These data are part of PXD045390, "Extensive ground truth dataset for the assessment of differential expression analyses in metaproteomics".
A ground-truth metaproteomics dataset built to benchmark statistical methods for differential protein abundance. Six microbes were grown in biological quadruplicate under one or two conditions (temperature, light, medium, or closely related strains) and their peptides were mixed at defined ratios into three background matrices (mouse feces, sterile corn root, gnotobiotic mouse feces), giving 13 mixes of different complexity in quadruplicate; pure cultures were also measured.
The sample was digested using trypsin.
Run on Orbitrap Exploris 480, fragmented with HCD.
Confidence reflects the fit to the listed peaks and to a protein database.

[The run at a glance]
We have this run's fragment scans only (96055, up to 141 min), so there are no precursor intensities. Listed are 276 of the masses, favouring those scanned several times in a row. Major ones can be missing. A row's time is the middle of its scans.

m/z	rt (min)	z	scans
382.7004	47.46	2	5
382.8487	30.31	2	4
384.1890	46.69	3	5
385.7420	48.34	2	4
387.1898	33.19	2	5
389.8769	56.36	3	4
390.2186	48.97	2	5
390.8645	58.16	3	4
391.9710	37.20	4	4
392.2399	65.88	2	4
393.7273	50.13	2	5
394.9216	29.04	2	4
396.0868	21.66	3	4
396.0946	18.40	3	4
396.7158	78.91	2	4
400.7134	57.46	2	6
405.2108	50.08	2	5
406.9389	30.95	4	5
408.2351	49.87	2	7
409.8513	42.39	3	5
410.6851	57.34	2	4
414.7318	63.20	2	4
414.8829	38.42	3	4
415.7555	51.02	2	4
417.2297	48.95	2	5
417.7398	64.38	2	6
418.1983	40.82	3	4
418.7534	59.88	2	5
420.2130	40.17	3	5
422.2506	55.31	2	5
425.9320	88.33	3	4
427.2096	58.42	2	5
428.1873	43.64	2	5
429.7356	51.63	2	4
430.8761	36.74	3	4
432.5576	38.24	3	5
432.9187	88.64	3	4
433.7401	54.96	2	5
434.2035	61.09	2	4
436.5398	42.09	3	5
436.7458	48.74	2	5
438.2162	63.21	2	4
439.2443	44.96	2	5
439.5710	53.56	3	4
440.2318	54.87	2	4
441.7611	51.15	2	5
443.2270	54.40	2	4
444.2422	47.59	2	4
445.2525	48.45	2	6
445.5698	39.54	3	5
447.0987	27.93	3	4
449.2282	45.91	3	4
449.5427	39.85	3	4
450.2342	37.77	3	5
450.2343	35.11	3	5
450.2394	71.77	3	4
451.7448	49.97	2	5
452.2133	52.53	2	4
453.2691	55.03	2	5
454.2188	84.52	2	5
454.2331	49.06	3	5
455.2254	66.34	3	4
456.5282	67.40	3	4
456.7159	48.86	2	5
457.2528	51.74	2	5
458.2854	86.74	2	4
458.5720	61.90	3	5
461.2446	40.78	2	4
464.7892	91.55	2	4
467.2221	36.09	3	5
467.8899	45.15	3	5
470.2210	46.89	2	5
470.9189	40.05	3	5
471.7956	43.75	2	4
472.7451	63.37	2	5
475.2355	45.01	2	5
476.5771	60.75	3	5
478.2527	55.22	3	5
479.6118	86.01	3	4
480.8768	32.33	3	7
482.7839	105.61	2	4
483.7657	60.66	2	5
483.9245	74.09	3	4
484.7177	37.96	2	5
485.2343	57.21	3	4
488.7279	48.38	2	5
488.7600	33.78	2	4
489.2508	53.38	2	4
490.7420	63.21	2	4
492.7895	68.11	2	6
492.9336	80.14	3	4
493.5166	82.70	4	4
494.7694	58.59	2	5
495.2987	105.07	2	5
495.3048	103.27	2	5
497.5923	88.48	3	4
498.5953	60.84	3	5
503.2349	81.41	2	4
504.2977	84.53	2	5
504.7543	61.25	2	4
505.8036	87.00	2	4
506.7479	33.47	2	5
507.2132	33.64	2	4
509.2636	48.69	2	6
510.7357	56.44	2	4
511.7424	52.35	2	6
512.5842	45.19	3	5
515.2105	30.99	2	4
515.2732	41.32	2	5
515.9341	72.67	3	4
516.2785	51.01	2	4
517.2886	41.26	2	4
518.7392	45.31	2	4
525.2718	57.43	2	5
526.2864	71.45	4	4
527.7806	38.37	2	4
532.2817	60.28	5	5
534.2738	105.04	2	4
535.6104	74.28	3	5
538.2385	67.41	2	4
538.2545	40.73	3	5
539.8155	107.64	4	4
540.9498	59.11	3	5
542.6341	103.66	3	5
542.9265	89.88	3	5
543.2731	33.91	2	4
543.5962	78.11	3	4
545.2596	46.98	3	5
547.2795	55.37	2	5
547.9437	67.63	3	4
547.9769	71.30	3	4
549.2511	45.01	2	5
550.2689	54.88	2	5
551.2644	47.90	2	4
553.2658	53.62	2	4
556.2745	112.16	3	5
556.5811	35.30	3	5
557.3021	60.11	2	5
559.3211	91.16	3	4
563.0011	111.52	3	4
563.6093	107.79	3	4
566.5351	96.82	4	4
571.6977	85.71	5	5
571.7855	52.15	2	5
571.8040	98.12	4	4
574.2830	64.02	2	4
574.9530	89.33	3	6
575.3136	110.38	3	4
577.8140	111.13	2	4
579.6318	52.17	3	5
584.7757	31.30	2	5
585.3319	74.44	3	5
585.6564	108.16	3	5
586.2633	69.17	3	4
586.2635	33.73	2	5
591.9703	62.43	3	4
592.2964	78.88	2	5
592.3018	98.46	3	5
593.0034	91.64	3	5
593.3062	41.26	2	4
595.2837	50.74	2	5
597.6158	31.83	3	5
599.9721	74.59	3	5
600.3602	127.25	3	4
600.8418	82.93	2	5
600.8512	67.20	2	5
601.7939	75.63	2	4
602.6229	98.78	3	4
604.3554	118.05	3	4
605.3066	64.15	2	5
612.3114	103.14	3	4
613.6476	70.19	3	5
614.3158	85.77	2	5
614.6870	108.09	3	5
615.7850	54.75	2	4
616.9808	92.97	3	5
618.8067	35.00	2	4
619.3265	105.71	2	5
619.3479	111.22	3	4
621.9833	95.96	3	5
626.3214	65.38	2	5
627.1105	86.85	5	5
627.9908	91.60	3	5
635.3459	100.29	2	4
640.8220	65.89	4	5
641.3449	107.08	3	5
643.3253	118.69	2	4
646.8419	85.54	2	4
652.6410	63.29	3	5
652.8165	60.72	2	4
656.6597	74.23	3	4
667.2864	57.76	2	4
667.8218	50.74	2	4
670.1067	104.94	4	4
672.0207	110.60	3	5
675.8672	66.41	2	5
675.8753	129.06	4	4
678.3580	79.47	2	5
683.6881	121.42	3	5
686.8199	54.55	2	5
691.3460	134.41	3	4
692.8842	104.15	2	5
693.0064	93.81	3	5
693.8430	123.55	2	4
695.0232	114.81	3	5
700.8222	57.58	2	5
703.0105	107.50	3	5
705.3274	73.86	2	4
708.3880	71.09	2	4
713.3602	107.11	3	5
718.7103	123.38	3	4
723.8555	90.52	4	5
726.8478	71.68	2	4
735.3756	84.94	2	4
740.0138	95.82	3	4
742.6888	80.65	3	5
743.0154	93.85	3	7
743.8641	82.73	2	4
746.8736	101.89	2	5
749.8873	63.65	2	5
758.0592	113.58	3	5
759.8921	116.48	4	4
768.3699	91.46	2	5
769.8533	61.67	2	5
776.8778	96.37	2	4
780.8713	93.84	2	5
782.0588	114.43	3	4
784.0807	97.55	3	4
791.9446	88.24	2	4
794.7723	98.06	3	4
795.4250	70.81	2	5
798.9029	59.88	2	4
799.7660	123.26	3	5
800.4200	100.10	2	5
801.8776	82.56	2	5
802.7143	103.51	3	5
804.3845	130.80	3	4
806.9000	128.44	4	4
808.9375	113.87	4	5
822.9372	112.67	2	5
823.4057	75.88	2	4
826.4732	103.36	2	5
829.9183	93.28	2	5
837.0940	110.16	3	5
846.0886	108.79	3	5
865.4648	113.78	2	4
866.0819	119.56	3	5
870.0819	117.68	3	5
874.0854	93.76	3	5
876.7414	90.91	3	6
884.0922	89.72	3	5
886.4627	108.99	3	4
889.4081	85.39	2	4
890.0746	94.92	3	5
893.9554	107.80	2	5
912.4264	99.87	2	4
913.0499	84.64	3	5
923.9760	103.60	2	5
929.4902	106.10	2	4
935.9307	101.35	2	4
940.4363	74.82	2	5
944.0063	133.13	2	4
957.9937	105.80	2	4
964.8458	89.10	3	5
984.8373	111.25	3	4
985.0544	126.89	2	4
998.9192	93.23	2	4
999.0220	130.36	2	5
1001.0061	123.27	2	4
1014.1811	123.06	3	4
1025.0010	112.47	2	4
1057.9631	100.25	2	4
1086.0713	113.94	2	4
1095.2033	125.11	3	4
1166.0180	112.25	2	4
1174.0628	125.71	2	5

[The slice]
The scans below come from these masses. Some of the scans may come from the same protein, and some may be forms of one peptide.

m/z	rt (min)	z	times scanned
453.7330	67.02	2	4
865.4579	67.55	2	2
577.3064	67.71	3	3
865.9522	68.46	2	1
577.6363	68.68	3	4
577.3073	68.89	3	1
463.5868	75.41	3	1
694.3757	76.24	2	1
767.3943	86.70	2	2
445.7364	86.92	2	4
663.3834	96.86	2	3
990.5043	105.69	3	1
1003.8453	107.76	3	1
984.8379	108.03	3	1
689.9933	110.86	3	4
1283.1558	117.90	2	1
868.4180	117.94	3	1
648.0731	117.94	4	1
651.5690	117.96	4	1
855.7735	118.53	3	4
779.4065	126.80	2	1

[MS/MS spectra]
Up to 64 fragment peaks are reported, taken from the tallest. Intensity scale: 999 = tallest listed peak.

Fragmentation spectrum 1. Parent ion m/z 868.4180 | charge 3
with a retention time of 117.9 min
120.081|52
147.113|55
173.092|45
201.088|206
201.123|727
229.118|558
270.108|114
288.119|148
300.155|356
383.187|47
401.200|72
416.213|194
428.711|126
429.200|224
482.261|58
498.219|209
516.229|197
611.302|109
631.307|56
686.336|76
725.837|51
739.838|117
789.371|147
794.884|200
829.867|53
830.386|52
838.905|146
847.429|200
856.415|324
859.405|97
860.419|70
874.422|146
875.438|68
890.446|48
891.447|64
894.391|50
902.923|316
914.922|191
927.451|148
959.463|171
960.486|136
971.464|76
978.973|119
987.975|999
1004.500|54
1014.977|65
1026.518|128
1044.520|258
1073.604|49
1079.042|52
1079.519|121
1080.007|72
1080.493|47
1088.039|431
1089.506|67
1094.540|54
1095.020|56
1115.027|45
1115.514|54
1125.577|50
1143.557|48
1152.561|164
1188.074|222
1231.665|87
Peak assignments:
- y_1 +K, 147.11
- y_4 +PGD, 416.21
- y_7 +AGS, 631.31
- y_9 +PQ, 856.42
- y_9++, 428.71
- y_10 +A, 927.45
- y_11 +V, 1026.52
- y_18++, 859.41
- y_19++ +S, 902.92
- y_20++ +L, 959.46
- y_21++ +G, 987.98
- y_22++ +I, 1044.52
- y_23++ +S, 1088.04
- y_24++ +E, 1152.56
- y_25++ +A, 1188.07
- b_2 +DI, 229.12
- b_3 +A, 300.16
- b_4 +E, 429.20
- b_5 +S, 516.23
- b_7 +IG, 686.34
- y_21-H2O++, 978.97
- y_23-NH3++, 1079.52
- y_24-H2O++, 1143.56
- b_5-H2O, 498.22
- b_6-H2O, 611.30
- a_2, 201.12
- a_4, 401.20
- internal-AE-CO, 173.09
- internal-AE, 201.09
- internal-PGD, 270.11
- internal-AES, 288.12
Top candidate: DIAESIGLSEPSGALVVAPQAGSPGDK + a calcium ion in place of two protons (+37.947 Da) (site open) - highly likely

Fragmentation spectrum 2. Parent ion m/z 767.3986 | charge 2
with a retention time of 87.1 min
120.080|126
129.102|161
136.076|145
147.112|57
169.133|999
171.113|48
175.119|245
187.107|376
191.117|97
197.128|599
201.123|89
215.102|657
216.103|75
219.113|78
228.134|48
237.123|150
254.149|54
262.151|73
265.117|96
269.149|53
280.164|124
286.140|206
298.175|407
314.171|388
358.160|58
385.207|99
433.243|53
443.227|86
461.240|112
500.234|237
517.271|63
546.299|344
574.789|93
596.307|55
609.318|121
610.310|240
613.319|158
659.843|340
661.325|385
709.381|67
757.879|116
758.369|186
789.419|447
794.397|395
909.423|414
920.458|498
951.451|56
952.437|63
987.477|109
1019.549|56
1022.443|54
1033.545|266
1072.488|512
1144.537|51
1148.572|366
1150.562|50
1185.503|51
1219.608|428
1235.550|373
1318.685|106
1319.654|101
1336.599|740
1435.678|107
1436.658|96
Peak assignments:
- y_1 +R, 175.12
- y_2 +S, 262.15
- y_5 +GQV, 546.30
- y_6 +D, 661.33
- y_7 +K, 789.42
- y_8 +M, 920.46
- y_9 +L, 1033.55
- y_9++, 517.27
- y_10 +D, 1148.57
- y_10++, 574.79
- y_11 +A, 1219.61
- y_11++, 610.31
- y_12 +V, 1318.69
- y_12++, 659.84
- y_13++ +V, 709.38
- b_2 +DV, 215.10
- b_3 +V, 314.17
- b_4 +A, 385.21
- b_5 +D, 500.23
- b_6 +L, 613.32
- b_9 +MKD, 987.48
- a_2, 187.11
- precursor-H2O++, 757.88
- precursor-NH3++, 758.37
- internal-VA, 171.11
- internal-QV, 228.13
- internal-VAD, 286.14
Top candidate: DVVADLMKDGQVSR as its M+1 isotope - highly likely

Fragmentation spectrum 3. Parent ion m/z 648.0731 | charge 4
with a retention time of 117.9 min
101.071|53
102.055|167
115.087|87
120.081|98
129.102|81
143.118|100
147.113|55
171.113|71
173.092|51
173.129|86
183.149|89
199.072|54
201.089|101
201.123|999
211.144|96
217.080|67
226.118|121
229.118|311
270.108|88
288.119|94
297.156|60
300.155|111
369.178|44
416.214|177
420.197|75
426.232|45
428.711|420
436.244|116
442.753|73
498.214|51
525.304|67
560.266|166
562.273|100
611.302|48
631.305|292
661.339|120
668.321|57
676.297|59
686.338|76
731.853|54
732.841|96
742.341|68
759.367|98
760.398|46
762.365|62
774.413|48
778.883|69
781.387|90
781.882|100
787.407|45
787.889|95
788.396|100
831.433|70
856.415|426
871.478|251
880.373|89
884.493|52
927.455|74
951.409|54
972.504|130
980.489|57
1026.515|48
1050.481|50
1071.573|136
Peak assignments:
- y_1 +K, 147.11
- y_4 +PGD, 416.21
- y_6 +GS, 560.27
- y_7 +A, 631.31
- y_8 +Q, 759.37
- y_9 +P, 856.42
- y_9++, 428.71
- y_10 +A, 927.46
- y_11 +V, 1026.52
- b_2 +DI, 229.12
- b_3 +A, 300.16
- b_7, 686.34
- y_1-H2O, 129.10
- y_8-NH3, 742.34
- y_9-NH3++, 420.20
- b_5-H2O, 498.21
- b_6-H2O, 611.30
- b_7-H2O, 668.32
- a_2, 201.12
- internal-IG-CO, 143.12
- internal-IG, 171.11
- internal-AE-CO, 173.09
- internal-ES-H2O, 199.07
- internal-AE, 201.09
- internal-ES, 217.08
- internal-PQ, 226.12
- internal-PGD, 270.11
- internal-AES, 288.12
- internal-APQ, 297.16
- internal-PSGAL, 426.23
- internal-PSGALV, 525.30
- Imm-Q, 101.07
- Imm-E, 102.06
Top candidate: DIAESIGLSEPSGALVVAPQAGSPGDK with an aluminium ion in place of three protons (+23.958 Da) (unlocalised) - about even

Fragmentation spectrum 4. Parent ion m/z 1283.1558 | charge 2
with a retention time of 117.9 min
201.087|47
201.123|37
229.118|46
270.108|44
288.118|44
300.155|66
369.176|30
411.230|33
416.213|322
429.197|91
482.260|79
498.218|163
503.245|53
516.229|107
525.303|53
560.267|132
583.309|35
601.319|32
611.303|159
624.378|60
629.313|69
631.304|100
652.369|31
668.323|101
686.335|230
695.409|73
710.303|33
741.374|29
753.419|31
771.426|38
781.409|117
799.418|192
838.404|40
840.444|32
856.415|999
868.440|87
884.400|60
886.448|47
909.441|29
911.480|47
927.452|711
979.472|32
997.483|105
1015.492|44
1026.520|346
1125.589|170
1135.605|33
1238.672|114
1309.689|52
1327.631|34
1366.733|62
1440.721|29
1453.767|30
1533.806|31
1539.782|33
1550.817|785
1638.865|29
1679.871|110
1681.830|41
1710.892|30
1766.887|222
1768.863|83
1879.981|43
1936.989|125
Relative to scan 1, the neutral mass is about 37.94 Da lighter. Recurring here: scan 1's b_4, b_5, b_7, y_4, y_7, y_9, y_10 and y_11.
Peak assignments:
- y_4, 416.21
- y_5 +S, 503.25
- y_6 +G, 560.27
- y_7 +A, 631.30
- y_9 +PQ, 856.42
- y_10 +A, 927.45
- y_11 +V, 1026.52
- y_12 +V, 1125.59
- y_13 +L, 1238.67
- y_15 +GA, 1366.73
- y_16 +S, 1453.77
- y_17 +P, 1550.82
- y_18 +E, 1679.87
- y_19 +S, 1766.89
- y_20 +L, 1879.98
- y_21 +G, 1936.99
- b_2 +DI, 229.12
- b_3 +A, 300.16
- b_4 +E, 429.20
- b_5 +S, 516.23
- b_6 +I, 629.31
- b_7 +G, 686.34
- b_8 +L, 799.42
- b_9 +S, 886.45
- b_10 +E, 1015.49
- b_14, 1327.63
- b_15 +L, 1440.72
- b_16 +V, 1539.78
- b_17 +V, 1638.87
- y_9-H2O, 838.40
- y_10-H2O, 909.44
- b_5-H2O, 498.22
- b_6-H2O, 611.30
- b_7-H2O, 668.32
- b_8-H2O, 781.41
- b_9-H2O, 868.44
- b_10-H2O, 997.48
- a_2, 201.12
- a_6, 601.32
- a_8, 771.43
- internal-AE, 201.09
- internal-PGD, 270.11
- internal-AES, 288.12
- internal-PSGALV, 525.30
Top candidate: DIAESIGLSEPSGALVVAPQAGSPGDK - almost certain

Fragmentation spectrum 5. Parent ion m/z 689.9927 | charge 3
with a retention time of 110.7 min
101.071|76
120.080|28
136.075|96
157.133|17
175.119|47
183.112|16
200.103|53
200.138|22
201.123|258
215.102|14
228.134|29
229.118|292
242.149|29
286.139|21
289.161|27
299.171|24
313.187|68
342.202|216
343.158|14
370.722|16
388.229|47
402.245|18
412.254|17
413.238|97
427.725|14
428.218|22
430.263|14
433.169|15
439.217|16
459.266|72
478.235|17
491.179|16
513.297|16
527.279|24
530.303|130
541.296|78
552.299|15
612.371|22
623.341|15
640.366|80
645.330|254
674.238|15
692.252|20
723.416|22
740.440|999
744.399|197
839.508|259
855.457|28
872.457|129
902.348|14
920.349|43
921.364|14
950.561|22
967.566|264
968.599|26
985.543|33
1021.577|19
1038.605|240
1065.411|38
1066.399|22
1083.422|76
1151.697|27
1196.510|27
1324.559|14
Peak assignments:
- y_1 +R, 175.12
- y_2 +N, 289.16
- y_3 +V, 388.23
- y_4 +A, 459.27
- y_5 +A, 530.30
- y_6 +D, 645.33
- y_7 +V, 744.40
- y_8 +Q, 872.46
- y_9 +L, 985.54
- b_2 +DI, 229.12
- b_3 +G, 286.14
- b_10, 1083.42
- b_11 +L, 1196.51
- b_12 +Q, 1324.56
- y_8-H2O++, 427.73
- y_8-NH3++, 428.22
- b_9-H2O, 902.35
- b_10-H2O, 1065.41
- a_2, 201.12
- internal-AAV, 242.15
- internal-QVD, 343.16
- internal-GPYD, 433.17
- internal-PYDD, 491.18
- Imm-Q, 101.07
- Imm-Y, 136.08
Top candidate: DIGSGPYDDYLQVDAAVNR - almost certain
Another precursor seems to contribute: DLLAQVPLQNIR (2+), giving b_3 342.20, y_3 402.25, b_4 413.24, b_5 541.30, b_6 640.37, y_6 740.44, y_7 839.51, y_8 967.57, y_9 1038.61

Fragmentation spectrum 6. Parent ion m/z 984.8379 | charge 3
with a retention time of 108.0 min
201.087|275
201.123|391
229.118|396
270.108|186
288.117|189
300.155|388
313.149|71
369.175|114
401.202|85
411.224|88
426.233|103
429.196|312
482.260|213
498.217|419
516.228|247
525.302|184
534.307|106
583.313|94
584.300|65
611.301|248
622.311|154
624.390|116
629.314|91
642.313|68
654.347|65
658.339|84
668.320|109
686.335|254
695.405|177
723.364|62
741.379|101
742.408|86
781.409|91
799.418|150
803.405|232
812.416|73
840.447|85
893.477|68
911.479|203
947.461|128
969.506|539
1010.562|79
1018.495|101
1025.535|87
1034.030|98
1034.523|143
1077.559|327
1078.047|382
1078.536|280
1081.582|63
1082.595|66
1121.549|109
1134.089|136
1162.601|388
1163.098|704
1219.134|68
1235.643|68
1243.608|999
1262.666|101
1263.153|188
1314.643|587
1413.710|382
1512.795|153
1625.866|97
Compared with scan 4, this peptide measures about 387.19 Da heavier. Recurring here: scan 4's b_2, b_3, b_4, b_5, b_6, b_7 and b_8. Moved by the same mass: that scan's y_4 to 803.41 (y_8 here), y_6 to 947.46 (y_10 here), y_7 to 1018.50 (y_11 here), y_9 to 1243.61 (y_13 here), y_10 to 1314.64 (y_14 here).
Peak assignments:
- y_5, 534.31
- y_8 +PGD, 803.41
- y_10 +GS, 947.46
- y_11 +A, 1018.50
- y_13 +PQ, 1243.61
- y_13++, 622.31
- y_14 +A, 1314.64
- y_15 +V, 1413.71
- y_16 +V, 1512.80
- y_17 +L, 1625.87
- y_21++, 969.51
- y_22++ +E, 1034.03
- y_24++ +LS, 1134.09
- y_25++ +G, 1162.60
- y_26++ +I, 1219.13
- y_27++ +S, 1262.67
- b_2 +DI, 229.12
- b_3 +A, 300.16
- b_4 +E, 429.20
- b_5 +S, 516.23
- b_6 +I, 629.31
- b_7 +G, 686.34
- b_8 +L, 799.42
- y_18-NH3++, 840.45
- b_5-H2O, 498.22
- b_6-H2O, 611.30
- b_7-H2O, 668.32
- b_8-H2O, 781.41
- a_2, 201.12
- a_4, 401.20
- a_7, 658.34
- internal-AE, 201.09
- internal-PGD, 270.11
- internal-AES, 288.12
- internal-PSGA, 313.15
- internal-PSGAL, 426.23
- internal-PSGALV, 525.30
- y_22++ isotope, 1034.52
- y_25++ isotope, 1163.10
Top candidate: DIAESIGLSEPSGALVVAPQAGSPGDKAGMK - almost certain

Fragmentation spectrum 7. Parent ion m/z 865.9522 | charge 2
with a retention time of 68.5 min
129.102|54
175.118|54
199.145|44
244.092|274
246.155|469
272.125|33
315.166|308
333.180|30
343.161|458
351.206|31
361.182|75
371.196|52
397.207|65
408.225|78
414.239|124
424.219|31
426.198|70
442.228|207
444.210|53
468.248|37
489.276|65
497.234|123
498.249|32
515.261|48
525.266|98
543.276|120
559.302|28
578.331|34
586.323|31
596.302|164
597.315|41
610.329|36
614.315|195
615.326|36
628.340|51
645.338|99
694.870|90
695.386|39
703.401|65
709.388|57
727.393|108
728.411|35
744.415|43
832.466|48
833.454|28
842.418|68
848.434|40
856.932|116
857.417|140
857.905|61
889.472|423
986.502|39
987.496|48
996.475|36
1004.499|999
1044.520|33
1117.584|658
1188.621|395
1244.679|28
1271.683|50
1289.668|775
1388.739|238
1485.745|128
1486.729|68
Peak assignments:
- y_1 +R, 175.12
- y_2 +A, 246.16
- y_3 +D, 361.18
- y_4 +K, 489.28
- y_8, 889.47
- y_9 +N(+0.98), 1004.50
- y_10 +L, 1117.58
- y_11 +A, 1188.62
- y_12 +T, 1289.67
- y_12++, 645.34
- y_13 +V, 1388.74
- y_13++, 694.87
- b_3 +AGD, 244.09
- b_4 +V, 343.16
- b_5 +V, 442.23
- b_6 +T, 543.28
- b_7 +A, 614.32
- b_8 +L, 727.39
- b_9 +N(+0.98), 842.42
- b_15, 1485.75
- b_5-H2O, 424.22
- b_6-H2O, 525.27
- b_7-H2O, 596.30
- b_8-H2O, 709.39
- a_4, 315.17
- internal-VV, 199.15
- internal-GDV, 272.13
Top candidate: AGDVVTALN(+0.98)GETIKDAR - almost certain

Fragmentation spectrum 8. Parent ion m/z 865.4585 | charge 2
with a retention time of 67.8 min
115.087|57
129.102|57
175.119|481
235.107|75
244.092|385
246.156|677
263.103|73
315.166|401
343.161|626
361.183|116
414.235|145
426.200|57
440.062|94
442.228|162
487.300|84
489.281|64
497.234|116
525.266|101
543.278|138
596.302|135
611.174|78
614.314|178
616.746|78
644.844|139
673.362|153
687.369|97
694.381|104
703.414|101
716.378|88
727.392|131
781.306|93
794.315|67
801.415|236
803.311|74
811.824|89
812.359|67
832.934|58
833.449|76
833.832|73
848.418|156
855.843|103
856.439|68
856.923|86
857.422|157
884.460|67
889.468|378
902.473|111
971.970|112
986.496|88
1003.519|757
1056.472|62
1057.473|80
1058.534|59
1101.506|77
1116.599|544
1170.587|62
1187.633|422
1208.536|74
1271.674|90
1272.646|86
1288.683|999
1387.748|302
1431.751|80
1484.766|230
Relative to scan 7, this peptide measures about 0.99 Da lighter. Shared peaks include that scan's b_6, b_7, b_8, y_1, y_2, y_3, y_4 and y_8. Moved by the same mass: that scan's b_15 to 1484.77, y_9 to 1003.52, y_10 to 1116.60, y_11 to 1187.63, y_12 to 1288.68.
Peak assignments:
- y_1 +R, 175.12
- y_2 +A, 246.16
- y_3 +D, 361.18
- y_4 +K, 489.28
- y_6 +TI, 703.41
- y_8 +GE, 889.47
- y_9 +N, 1003.52
- y_10 +L, 1116.60
- y_11 +A, 1187.63
- y_12 +T, 1288.68
- y_12++, 644.84
- y_13 +V, 1387.75
- y_13++, 694.38
- y_15++ +DV, 801.42
- b_3 +AGD, 244.09
- b_4 +V, 343.16
- b_5 +V, 442.23
- b_6 +T, 543.28
- b_7 +A, 614.31
- b_8 +L, 727.39
- b_15, 1484.77
- y_9-NH3, 986.50
- y_12-NH3, 1271.67
- b_6-H2O, 525.27
- b_7-H2O, 596.30
- a_4, 315.17
- a_5, 414.24
- precursor-H2O++, 856.44
Top candidate: AGDVVTALNGETIKDAR - almost certain

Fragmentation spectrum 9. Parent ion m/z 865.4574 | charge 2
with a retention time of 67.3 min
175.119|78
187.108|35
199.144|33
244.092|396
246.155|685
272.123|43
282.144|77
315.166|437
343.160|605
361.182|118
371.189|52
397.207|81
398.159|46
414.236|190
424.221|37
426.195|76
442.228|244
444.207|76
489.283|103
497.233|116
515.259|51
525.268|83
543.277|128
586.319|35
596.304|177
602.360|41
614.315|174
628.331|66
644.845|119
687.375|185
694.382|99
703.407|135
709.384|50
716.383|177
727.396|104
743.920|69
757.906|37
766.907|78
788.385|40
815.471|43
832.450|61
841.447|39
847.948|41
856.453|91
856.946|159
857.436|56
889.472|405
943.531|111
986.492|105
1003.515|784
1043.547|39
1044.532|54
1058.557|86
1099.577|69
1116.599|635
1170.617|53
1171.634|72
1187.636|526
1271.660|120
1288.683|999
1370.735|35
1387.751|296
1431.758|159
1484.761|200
The same precursor as scan 8 and at about the same time. Shared peaks include that scan's y_8, y_9, y_10, y_11, y_12, y_12++, y_13 and y_13++.
Peak assignments:
- y_1 +R, 175.12
- y_2 +A, 246.16
- y_3 +D, 361.18
- y_5 +IK, 602.36
- y_6 +T, 703.41
- y_7 +E, 832.45
- y_8 +G, 889.47
- y_9 +N, 1003.52
- y_10 +L, 1116.60
- y_11 +A, 1187.64
- y_12 +T, 1288.68
- y_12++, 644.85
- y_13 +V, 1387.75
- y_13++, 694.38
- y_14++ +V, 743.92
- b_3 +AGD, 244.09
- b_4 +V, 343.16
- b_5 +V, 442.23
- b_6 +T, 543.28
- b_7 +A, 614.32
- b_8 +L, 727.40
- b_9 +N, 841.45
- b_15, 1484.76
- y_9-NH3, 986.49
- y_10-NH3, 1099.58
- y_11-NH3, 1170.62
- y_12-NH3, 1271.66
- y_13-NH3, 1370.74
- b_5-H2O, 424.22
- b_6-H2O, 525.27
- b_7-H2O, 596.30
- b_8-H2O, 709.38
- a_4, 315.17
- a_5, 414.24
- a_7, 586.32
- precursor-H2O++, 856.45
- precursor-NH3++, 856.95
- internal-VV, 199.14
- internal-GDV, 272.12
- internal-GDVV, 371.19
Top candidate: AGDVVTALNGETIKDAR - almost certain

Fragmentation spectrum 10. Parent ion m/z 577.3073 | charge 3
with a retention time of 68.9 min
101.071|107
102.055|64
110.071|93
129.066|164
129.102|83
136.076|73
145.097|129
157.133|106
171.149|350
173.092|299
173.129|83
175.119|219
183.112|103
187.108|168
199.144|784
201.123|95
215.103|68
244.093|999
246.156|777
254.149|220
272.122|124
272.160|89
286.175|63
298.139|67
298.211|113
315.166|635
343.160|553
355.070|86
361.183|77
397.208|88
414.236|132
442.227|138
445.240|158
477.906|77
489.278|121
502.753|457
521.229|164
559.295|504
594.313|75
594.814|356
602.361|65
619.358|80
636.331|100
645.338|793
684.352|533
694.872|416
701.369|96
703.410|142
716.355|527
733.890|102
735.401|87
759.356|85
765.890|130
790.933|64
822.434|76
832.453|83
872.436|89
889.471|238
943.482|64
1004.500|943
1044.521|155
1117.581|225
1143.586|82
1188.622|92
The same neutral mass as scan 9, at another charge, but 2 min later. Recurring here: scan 9's b_5, y_1, y_2, y_3, y_5, y_6, y_7 and y_8.
Peak assignments:
- y_1 +R, 175.12
- y_2 +A, 246.16
- y_3 +D, 361.18
- y_4 +K, 489.28
- y_5 +I, 602.36
- y_6 +T, 703.41
- y_7 +E, 832.45
- y_8 +G, 889.47
- y_8++, 445.24
- b_2 +AG, 129.07
- b_3 +D, 244.09
- b_4 +V, 343.16
- b_5 +V, 442.23
- y_12-NH3++, 636.33
- y_14-NH3++, 735.40
- a_2, 101.07
- a_4, 315.17
- a_5, 414.24
- internal-VTA-H2O, 254.15
- internal-GDV, 272.12
- internal-VTA, 272.16
- internal-TAL, 286.18
- Imm-E, 102.06
Top candidate: AGDVVTALNGETIKDAR - almost certain

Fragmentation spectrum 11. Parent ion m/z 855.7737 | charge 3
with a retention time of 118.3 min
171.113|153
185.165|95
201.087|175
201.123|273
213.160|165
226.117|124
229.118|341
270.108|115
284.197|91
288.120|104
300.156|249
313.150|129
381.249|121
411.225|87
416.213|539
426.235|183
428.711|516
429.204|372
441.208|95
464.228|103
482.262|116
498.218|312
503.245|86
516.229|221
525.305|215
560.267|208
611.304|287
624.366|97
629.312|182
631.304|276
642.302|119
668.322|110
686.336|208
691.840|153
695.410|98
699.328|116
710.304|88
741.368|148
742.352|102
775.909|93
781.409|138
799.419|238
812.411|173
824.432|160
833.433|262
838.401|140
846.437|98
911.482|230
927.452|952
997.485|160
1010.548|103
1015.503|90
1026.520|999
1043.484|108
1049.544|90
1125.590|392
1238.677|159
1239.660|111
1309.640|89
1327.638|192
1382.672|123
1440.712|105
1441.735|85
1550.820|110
Same neutral mass as scan 4, at another charge and at about the same time. Shared peaks include scan 4's y_5, y_6, y_7, y_10, y_11, y_12, y_13 and y_17.
Peak assignments:
- y_4, 416.21
- y_5 +S, 503.25
- y_6 +G, 560.27
- y_7 +A, 631.30
- y_9++ +PQ, 428.71
- y_10 +A, 927.45
- y_10++, 464.23
- y_11 +V, 1026.52
- y_12 +V, 1125.59
- y_13 +L, 1238.68
- y_17, 1550.82
- y_17++, 775.91
- b_2 +DI, 229.12
- b_3 +A, 300.16
- b_5 +ES, 516.23
- b_6 +I, 629.31
- b_7 +G, 686.34
- b_8 +L, 799.42
- b_14, 1327.64
- b_15 +L, 1440.71
- y_9-H2O, 838.40
- b_5-H2O, 498.22
- b_6-H2O, 611.30
- b_7-H2O, 668.32
- b_8-H2O, 781.41
- b_10-H2O, 997.49
- a_2, 201.12
- internal-IG, 171.11
- internal-LV-CO, 185.17
- internal-AE, 201.09
- internal-LV, 213.16
- internal-PQ, 226.12
- internal-PGD, 270.11
- internal-IGL, 284.20
- internal-AES, 288.12
- internal-PSGA, 313.15
- internal-PSGAL, 426.24
- internal-PQAGS, 441.21
- internal-PSGALV, 525.31
Top candidate: DIAESIGLSEPSGALVVAPQAGSPGDK - almost certain

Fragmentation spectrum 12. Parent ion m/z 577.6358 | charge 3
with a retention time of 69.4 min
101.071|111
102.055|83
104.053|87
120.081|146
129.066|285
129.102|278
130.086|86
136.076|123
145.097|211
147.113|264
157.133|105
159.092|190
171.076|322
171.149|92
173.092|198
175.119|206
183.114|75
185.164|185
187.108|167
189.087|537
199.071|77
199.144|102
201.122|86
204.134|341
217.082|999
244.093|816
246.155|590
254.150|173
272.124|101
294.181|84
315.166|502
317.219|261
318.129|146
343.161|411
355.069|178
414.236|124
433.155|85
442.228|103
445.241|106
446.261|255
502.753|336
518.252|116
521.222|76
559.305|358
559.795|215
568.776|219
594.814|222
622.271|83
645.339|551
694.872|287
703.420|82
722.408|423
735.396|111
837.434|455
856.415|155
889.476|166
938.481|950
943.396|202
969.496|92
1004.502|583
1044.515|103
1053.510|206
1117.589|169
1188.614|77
Same neutral mass as scan 7, at another charge. The peaks in common include that scan's y_1, y_2, y_8, y_9, y_10, y_11, y_12++ and y_13++.
Peak assignments:
- y_1 +R, 175.12
- y_2 +A, 246.16
- y_8, 889.48
- y_8++, 445.24
- y_9 +N(+0.98), 1004.50
- y_9++, 502.75
- y_10 +L, 1117.59
- y_11 +A, 1188.61
- y_11++, 594.81
- y_12++ +T, 645.34
- y_13++ +V, 694.87
- b_2 +AG, 129.07
- b_3 +D, 244.09
- b_4 +V, 343.16
- b_5 +V, 442.23
- y_14-H2O++, 735.40
- a_2, 101.07
- a_4, 315.17
- a_5, 414.24
- internal-GDV, 272.12
- Imm-E, 102.06
Top candidate: AGDVVTALN(+0.98)GETIKDAR - almost certain

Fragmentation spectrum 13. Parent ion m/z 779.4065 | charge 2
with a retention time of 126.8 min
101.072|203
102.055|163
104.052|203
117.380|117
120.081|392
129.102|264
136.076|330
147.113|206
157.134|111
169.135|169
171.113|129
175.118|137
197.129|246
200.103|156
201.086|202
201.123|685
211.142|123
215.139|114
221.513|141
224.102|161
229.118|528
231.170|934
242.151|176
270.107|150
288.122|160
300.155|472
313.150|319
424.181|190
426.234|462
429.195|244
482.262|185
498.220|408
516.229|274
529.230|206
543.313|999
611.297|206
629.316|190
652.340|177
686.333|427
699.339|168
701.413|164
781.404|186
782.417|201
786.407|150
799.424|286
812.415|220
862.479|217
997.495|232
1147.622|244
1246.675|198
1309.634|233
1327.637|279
Against scan 4, the neutral mass is about 1007.50 Da lighter. Recurring here: that scan's b_2, b_3, b_4, b_5, b_6, b_7, b_8 and b_14. Shifted by that mass: that scan's y_13 to 231.17 (y_2 here), y_17 to 543.31 (y_6 here).
Peak assignments:
- y_2 +LV, 231.17
- y_6, 543.31
- b_2 +DI, 229.12
- b_3 +A, 300.16
- b_4 +E, 429.20
- b_5 +S, 516.23
- b_6 +I, 629.32
- b_7 +G, 686.33
- b_8 +L, 799.42
- b_14, 1327.64
- b_5-H2O, 498.22
- b_6-H2O, 611.30
- b_8-H2O, 781.40
- b_14-H2O, 1309.63
- a_2, 201.12
- internal-IG, 171.11
- internal-AE, 201.09
- internal-GAL, 242.15
- internal-PSGA, 313.15
- internal-PSGAL, 426.23
- Imm-E, 102.06
Top candidate: DIAESIGLSEPSGALV - almost certain

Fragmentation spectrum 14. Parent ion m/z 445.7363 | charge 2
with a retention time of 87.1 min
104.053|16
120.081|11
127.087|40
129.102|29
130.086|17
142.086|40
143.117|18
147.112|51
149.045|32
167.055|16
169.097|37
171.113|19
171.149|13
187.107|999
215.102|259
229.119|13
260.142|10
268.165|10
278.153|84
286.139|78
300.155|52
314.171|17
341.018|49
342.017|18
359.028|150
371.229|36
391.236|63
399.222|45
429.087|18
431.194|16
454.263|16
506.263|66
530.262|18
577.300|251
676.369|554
Peak assignments:
- y_1 +K, 147.11
- y_2 +M, 278.15
- y_3 +L, 391.24
- y_4 +D, 506.26
- y_5 +A, 577.30
- y_6 +V, 676.37
- b_2 +DV, 215.10
- b_3 +V, 314.17
- y_1-H2O, 129.10
- y_1-NH3, 130.09
- y_2-H2O, 260.14
- a_2, 187.11
- internal-VA-CO, 143.12
- internal-VA, 171.11
- internal-DL, 229.12
- internal-VAD, 286.14
- internal-ADL, 300.16
- internal-VADL, 399.22
- internal-ADLM, 431.19
- Imm-M, 104.05
Top candidate: DVVADLMK - almost certain

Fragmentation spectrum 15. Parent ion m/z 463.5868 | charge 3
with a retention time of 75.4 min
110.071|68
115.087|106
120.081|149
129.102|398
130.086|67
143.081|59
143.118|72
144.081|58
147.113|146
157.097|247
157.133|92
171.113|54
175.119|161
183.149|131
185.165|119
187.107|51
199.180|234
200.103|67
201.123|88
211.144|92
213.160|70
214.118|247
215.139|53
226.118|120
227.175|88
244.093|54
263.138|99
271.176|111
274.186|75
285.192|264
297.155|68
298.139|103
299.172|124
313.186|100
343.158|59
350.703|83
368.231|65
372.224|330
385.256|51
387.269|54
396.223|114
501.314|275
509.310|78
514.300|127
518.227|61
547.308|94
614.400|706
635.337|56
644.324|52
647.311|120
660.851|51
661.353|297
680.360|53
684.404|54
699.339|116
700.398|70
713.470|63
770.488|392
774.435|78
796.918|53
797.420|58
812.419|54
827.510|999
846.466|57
Peak assignments:
- y_1 +K, 147.11
- y_5, 547.31
- y_6 +N, 661.35
- y_7 +L, 774.44
- b_3 +AGD, 244.09
- b_4 +V, 343.16
- y_1-H2O, 129.10
- y_1-NH3, 130.09
- y_6-NH3, 644.32
Top candidate: AGDVVTALNGETIK as its M+1 isotope - highly likely

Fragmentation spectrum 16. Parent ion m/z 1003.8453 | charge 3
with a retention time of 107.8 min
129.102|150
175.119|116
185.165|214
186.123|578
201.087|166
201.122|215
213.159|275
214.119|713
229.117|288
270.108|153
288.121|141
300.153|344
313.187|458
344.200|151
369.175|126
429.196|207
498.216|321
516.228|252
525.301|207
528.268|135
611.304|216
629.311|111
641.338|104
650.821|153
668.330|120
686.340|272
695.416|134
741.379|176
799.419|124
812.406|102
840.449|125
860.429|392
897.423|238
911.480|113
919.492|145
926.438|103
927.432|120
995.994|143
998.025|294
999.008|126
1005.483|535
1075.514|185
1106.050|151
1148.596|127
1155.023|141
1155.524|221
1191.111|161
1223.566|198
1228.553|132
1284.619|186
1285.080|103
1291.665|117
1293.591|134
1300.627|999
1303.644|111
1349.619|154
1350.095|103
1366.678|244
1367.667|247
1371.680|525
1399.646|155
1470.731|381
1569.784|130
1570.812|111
Compared with scan 6, the neutral mass is about 57.02 Da heavier. Shared peaks include scan 6's b_2, b_3, b_4, b_5, b_6, b_7 and b_8. Moved by the same mass, divided by the ion's charge: that scan's y_8 to 860.43, y_11 to 1075.51, y_13 to 1300.63, y_13++ to 650.82, y_14 to 1371.68.
Peak assignments:
- y_8, 860.43
- y_11 +AGS, 1075.51
- y_13 +PQ, 1300.63
- y_13++, 650.82
- y_14 +A, 1371.68
- y_15 +V, 1470.73
- y_16 +V, 1569.78
- y_21++, 998.03
- y_23++ +SE, 1106.05
- y_25++ +GL, 1191.11
- b_2 +DI, 229.12
- b_3 +A, 300.15
- b_4 +E, 429.20
- b_5 +S, 516.23
- b_6 +I, 629.31
- b_7 +G, 686.34
- b_8 +L, 799.42
- b_29++, 1366.68
- y_1-H2O, 129.10
- b_5-H2O, 498.22
- b_6-H2O, 611.30
- b_7-H2O, 668.33
- a_2, 201.12
- internal-LV-CO, 185.17
- internal-AE, 201.09
- internal-LV, 213.16
- internal-PGD, 270.11
- internal-PSGALV, 525.30
Top candidate: DIAESIGLSEPSGALVVAPQAGSPGDK(+57.02)AGMK - about even

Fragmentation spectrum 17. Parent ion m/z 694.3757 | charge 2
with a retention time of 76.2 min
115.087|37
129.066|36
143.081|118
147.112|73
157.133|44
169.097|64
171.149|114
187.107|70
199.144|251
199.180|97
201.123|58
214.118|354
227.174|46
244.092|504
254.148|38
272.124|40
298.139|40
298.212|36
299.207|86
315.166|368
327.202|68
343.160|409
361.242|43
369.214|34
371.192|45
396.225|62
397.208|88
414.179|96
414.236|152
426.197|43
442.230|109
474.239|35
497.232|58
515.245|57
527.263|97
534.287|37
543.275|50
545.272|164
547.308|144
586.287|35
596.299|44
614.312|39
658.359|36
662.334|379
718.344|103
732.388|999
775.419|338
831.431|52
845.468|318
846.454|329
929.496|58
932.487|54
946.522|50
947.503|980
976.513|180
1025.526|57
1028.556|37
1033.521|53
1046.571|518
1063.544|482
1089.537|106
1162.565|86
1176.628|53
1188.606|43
Against scan 10, this peptide measures about 342.16 Da lighter. The peaks in common include scan 10's b_2, b_3, b_4 and b_5. Shifted by that mass: scan 10's y_4 to 147.11 (y_1 here), y_6 to 361.24 (y_3 here), y_8 to 547.31 (y_5 here).
Peak assignments:
- y_1 +K, 147.11
- y_3 +TI, 361.24
- y_5 +GE, 547.31
- y_8 +ALN, 845.47
- y_9 +T, 946.52
- b_2 +AG, 129.07
- b_3 +D, 244.09
- b_4 +V, 343.16
- b_5 +V, 442.23
- b_6 +T, 543.28
- b_7 +A, 614.31
- y_8-H2O++, 414.24
- y_9-NH3, 929.50
- y_10-NH3, 1028.56
- b_7-H2O, 596.30
- a_4, 315.17
- internal-GDV, 272.12
- internal-GDVV, 371.19
Top candidate: AGDVVTALNGETIK - almost certain
Another precursor seems to contribute: AAALSMIPTSTGAAK (2+), giving b_2 143.08, b_3 214.12, b_4 327.20, y_6 534.29, b_6 545.27, b_7 658.36, y_8 732.39, y_10 976.51, y_11 1063.54, y_12 1176.63

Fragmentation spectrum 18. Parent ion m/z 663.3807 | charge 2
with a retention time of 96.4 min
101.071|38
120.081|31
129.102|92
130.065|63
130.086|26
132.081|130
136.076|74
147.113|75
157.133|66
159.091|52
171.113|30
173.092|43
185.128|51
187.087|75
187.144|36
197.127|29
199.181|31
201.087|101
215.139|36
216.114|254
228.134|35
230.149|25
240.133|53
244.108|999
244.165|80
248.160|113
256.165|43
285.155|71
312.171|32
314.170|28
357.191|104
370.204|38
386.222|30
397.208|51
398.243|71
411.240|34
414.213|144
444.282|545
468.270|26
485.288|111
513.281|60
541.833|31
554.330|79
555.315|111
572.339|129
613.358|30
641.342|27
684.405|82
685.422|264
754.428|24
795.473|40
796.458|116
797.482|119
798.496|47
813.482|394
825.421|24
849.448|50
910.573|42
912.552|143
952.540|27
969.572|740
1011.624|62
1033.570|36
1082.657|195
Peak assignments:
- y_1 +K, 147.11
- y_2 +T, 248.16
- y_4 +PV, 444.28
- y_5 +Q, 572.34
- y_6 +I, 685.42
- y_7 +Q, 813.48
- y_8 +V, 912.55
- y_9 +G, 969.57
- y_9++, 485.29
- y_10 +L, 1082.66
- y_10++, 541.83
- b_2 +GW, 244.11
- b_3 +L, 357.19
- b_4 +G, 414.21
- b_5 +V, 513.28
- b_6 +Q, 641.34
- b_7 +I, 754.43
- y_1-H2O, 129.10
- y_1-NH3, 130.09
- y_2-H2O, 230.15
- y_5-H2O, 554.33
- y_5-NH3, 555.32
- y_7-H2O, 795.47
- y_7-NH3, 796.46
- y_7-H2O++, 398.24
- y_9-NH3, 952.54
- a_2, 216.11
- a_4, 386.22
- internal-LG, 171.11
- internal-PV, 197.13
- internal-VQ, 228.13
- internal-GVQ, 285.16
- Imm-Q, 101.07
- Imm-W, 159.09
Top candidate: GWLGVQIQPVTK - almost certain
Another precursor seems to contribute: AEITLLAQQLPK (2+), giving b_2 201.09, y_2 244.17, b_3 314.17, y_6 684.41, y_7 797.48, y_8 910.57, y_9 1011.62

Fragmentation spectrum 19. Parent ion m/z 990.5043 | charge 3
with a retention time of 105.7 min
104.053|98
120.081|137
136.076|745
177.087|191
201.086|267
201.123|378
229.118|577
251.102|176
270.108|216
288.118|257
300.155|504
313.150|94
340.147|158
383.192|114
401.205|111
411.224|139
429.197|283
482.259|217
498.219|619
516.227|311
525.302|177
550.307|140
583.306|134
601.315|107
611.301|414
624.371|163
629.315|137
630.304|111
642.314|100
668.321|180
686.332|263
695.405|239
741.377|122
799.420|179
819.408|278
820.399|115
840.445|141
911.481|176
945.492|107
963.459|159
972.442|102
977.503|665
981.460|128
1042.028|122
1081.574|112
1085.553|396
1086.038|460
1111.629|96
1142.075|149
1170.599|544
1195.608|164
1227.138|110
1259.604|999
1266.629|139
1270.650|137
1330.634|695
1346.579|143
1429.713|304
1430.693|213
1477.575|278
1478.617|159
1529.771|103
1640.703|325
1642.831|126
Peak assignments:
- y_5, 550.31
- y_8 +PGD, 819.41
- y_10 +GS, 963.46
- y_13 +PQA, 1259.60
- y_13++, 630.30
- y_14 +A, 1330.63
- y_15 +V, 1429.71
- y_21++, 977.50
- y_22++ +E, 1042.03
- y_23++ +S, 1085.55
- y_24++ +L, 1142.08
- y_25++ +G, 1170.60
- y_26++ +I, 1227.14
- y_27++ +S, 1270.65
- b_2 +DI, 229.12
- b_3 +A, 300.16
- b_4 +E, 429.20
- b_5 +S, 516.23
- b_6 +I, 629.32
- b_7 +G, 686.33
- b_8 +L, 799.42
- y_8-H2O++, 401.21
- y_13-CH4SO, 1195.61
- b_5-H2O, 498.22
- b_6-H2O, 611.30
- b_7-H2O, 668.32
- a_2, 201.12
- a_6, 601.32
- internal-AE, 201.09
- internal-PGD, 270.11
- internal-AES, 288.12
- internal-PSGA, 313.15
- internal-PSGALV, 525.30
- Imm-M, 104.05
Top candidate: DIAESIGLSEPSGALVVAPQAGSPGDKAGM(+15.99)K as its M+1 isotope - almost certain

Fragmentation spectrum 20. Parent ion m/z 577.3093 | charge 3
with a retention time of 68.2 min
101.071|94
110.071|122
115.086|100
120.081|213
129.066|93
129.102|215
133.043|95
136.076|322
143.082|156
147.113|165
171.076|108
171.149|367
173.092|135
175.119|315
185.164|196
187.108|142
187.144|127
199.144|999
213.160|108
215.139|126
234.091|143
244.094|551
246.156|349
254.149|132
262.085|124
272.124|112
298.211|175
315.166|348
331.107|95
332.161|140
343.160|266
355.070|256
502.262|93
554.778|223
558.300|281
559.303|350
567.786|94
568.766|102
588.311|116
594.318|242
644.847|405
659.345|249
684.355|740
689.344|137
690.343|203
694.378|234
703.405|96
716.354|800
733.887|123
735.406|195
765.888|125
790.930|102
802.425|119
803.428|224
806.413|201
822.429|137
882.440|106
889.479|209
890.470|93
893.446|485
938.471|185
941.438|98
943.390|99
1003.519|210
The same neutral mass as scan 8, at another charge and at about the same time. Recurring here: scan 8's b_4, y_1, y_2, y_6, y_8, y_9, y_12++ and y_13++.
Peak assignments:
- y_1 +R, 175.12
- y_2 +A, 246.16
- y_6, 703.41
- y_8 +GE, 889.48
- y_9 +N, 1003.52
- y_9++, 502.26
- y_11++ +AL, 594.32
- y_12++ +T, 644.85
- y_13++ +V, 694.38
- b_2 +AG, 129.07
- b_3 +D, 244.09
- b_4 +V, 343.16
- y_14-NH3++, 735.41
- b_15-H2O++, 733.89
- a_2, 101.07
- a_4, 315.17
- internal-GDV, 272.12
Top candidate: AGDVVTALNGETIKDAR - almost certain

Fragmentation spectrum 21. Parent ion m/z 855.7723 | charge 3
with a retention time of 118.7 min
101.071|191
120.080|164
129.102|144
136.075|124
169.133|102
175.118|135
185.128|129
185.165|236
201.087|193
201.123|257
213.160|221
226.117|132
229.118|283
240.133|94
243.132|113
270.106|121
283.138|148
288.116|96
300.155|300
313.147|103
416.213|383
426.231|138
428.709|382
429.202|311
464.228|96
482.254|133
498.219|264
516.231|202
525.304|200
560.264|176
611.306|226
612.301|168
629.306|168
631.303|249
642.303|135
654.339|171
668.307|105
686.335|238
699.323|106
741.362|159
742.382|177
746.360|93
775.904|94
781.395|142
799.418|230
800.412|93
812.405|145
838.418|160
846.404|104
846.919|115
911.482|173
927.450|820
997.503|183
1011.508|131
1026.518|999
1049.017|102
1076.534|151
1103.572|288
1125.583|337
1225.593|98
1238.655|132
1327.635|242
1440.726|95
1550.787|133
The same neutral mass as scan 4, at another charge. Recurring here: that scan's b_15, y_4, y_6, y_7, y_10, y_11, y_12 and y_13.
Peak assignments:
- y_4, 416.21
- y_6 +GS, 560.26
- y_7 +A, 631.30
- y_9++ +PQ, 428.71
- y_10 +A, 927.45
- y_10++, 464.23
- y_11 +V, 1026.52
- y_12 +V, 1125.58
- y_13 +L, 1238.66
- y_17++, 775.90
- b_2 +DI, 229.12
- b_3 +A, 300.16
- b_4 +E, 429.20
- b_5 +S, 516.23
- b_6 +I, 629.31
- b_7 +G, 686.34
- b_8 +L, 799.42
- b_14, 1327.64
- b_15 +L, 1440.73
- y_1-H2O, 129.10
- b_5-H2O, 498.22
- b_6-H2O, 611.31
- a_2, 201.12
- internal-IA, 185.13
- internal-LV-CO, 185.17
- internal-AE, 201.09
- internal-LV, 213.16
- internal-PQ, 226.12
- internal-PGD, 270.11
- internal-AES, 288.12
- internal-PSGA, 313.15
- internal-PSGAL, 426.23
- internal-PSGALV, 525.30
- Imm-Q, 101.07
Top candidate: DIAESIGLSEPSGALVVAPQAGSPGDK - almost certain

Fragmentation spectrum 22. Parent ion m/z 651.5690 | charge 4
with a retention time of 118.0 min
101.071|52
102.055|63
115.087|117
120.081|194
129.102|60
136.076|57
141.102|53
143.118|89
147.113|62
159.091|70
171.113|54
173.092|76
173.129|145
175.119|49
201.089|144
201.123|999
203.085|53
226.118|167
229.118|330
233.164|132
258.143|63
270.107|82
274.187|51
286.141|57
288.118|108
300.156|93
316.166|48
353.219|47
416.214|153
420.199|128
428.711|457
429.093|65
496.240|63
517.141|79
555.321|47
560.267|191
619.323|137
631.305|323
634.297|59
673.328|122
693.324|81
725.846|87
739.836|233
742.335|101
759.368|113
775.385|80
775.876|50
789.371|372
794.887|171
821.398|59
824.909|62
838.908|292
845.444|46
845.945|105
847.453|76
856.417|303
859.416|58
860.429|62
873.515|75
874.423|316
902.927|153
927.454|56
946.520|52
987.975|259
Peak assignments:
- y_1 +K, 147.11
- y_4 +PGD, 416.21
- y_6 +GS, 560.27
- y_7 +A, 631.31
- y_8 +Q, 759.37
- y_9 +P, 856.42
- y_9++, 428.71
- y_10 +A, 927.45
- y_18++, 859.42
- y_19++ +S, 902.93
- y_21++ +GL, 987.98
- b_2 +DI, 229.12
- b_3 +A, 300.16
- y_1-H2O, 129.10
- y_8-NH3, 742.34
- y_9-NH3++, 420.20
- a_2, 201.12
- internal-IG-CO, 143.12
- internal-IG, 171.11
- internal-AE-CO, 173.09
- internal-AE, 201.09
- internal-PQ, 226.12
- internal-SIG, 258.14
- internal-PGD, 270.11
- internal-AES, 288.12
- Imm-Q, 101.07
- Imm-E, 102.06
Top candidate: DIAESIGLSEPSGALVVAPQAGSPGDK + a calcium ion in place of two protons (+37.947 Da) (site open) - about even

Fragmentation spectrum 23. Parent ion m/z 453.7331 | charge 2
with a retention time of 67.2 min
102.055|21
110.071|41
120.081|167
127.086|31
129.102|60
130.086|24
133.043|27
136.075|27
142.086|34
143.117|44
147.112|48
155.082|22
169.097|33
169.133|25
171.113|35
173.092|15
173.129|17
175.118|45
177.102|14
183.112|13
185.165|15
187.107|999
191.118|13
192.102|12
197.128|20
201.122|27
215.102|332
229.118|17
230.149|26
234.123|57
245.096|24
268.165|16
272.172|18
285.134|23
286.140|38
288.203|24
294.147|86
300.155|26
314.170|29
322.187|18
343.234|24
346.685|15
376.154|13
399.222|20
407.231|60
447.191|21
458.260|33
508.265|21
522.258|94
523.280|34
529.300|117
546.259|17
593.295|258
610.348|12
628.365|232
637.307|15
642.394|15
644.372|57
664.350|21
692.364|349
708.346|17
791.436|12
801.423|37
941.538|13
Compared with scan 14, the neutral mass is about 15.99 Da heavier. Shared peaks include that scan's b_2, b_3 and y_1. Shifted by that mass: scan 14's y_2 to 294.15, y_3 to 407.23, y_4 to 522.26, y_5 to 593.30, y_6 to 692.36.
Peak assignments:
- y_1 +K, 147.11
- y_2 +M(+15.99), 294.15
- y_3 +L, 407.23
- y_4 +D, 522.26
- y_5 +A, 593.30
- y_6 +V, 692.36
- y_6++, 346.69
- y_7 +V, 791.44
- b_2 +DV, 215.10
- b_3 +V, 314.17
- y_1-H2O, 129.10
- y_1-NH3, 130.09
- y_2-CH4SO, 230.15
- y_3-CH4SO, 343.23
- y_4-CH4SO, 458.26
- y_5-CH4SO, 529.30
- y_6-CH4SO, 628.37
- a_2, 187.11
- internal-VA-CO, 143.12
- internal-VA, 171.11
- internal-DL-CO, 201.12
- internal-DL, 229.12
- internal-VAD, 286.14
- internal-ADL, 300.16
- internal-DLM(+15.99), 376.15
- internal-VADL, 399.22
- internal-ADLM(+15.99), 447.19
Top candidate: DVVADLM(+15.99)K - almost certain

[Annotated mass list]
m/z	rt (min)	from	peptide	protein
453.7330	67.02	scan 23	DVVADLM(+15.99)K	degP1
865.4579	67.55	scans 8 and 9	AGDVVTALNGETIKDAR	degP1
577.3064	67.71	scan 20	AGDVVTALNGETIKDAR	degP1
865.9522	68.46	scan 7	AGDVVTALN(+0.98)GETIKDAR	degP1
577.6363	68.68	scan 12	AGDVVTALN(+0.98)GETIKDAR	degP1
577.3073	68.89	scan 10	AGDVVTALNGETIKDAR	degP1
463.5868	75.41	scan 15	AGDVVTALNGETIK as its M+1 isotope	degP1
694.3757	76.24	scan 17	AGDVVTALNGETIK	degP1
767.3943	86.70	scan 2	DVVADLMKDGQVSR as its M+1 isotope	degP1
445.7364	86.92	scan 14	DVVADLMK	degP1
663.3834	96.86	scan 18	GWLGVQIQPVTK	degP1
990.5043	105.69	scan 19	DIAESIGLSEPSGALVVAPQAGSPGDKAGM(+15.99)K as its M+1 isotope	degP1
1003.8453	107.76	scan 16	DIAESIGLSEPSGALVVAPQAGSPGDK(+57.02)AGMK (uncertain)	degP1, if the peptide is right
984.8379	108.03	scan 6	DIAESIGLSEPSGALVVAPQAGSPGDKAGMK	degP1
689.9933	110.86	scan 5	DIGSGPYDDYLQVDAAVNR	degP1
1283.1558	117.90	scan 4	DIAESIGLSEPSGALVVAPQAGSPGDK	degP1
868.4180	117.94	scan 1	DIAESIGLSEPSGALVVAPQAGSPGDK with a calcium ion in place of two protons (+37.947 Da); the site is not settled	degP1
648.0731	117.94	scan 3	DIAESIGLSEPSGALVVAPQAGSPGDK, carrying an aluminium ion in place of three protons (+23.958 Da) at an undetermined site (only a guess)	degP1, if the peptide is right
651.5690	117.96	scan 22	DIAESIGLSEPSGALVVAPQAGSPGDK + a calcium ion in place of two protons (+37.947 Da) (site open) (only a guess)	degP1, if the peptide is right
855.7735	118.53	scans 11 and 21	DIAESIGLSEPSGALVVAPQAGSPGDK	degP1
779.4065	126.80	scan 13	DIAESIGLSEPSGALV	degP1

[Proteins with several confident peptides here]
- Scans 1, 2, 4, 5, 6, 7, 8, 9, 10, 11, 12, 13, 14, 15, 17, 18, 19, 20, 21 and 23: 9 peptides of Probable periplasmic serine endoprotease DegP-like (degP1, Q1MJC5, Rhizobium johnstonii). These scans cover residues 248-266 and 308-381 of its 531 residues. Scans 3, 16 and 22 may belong here too.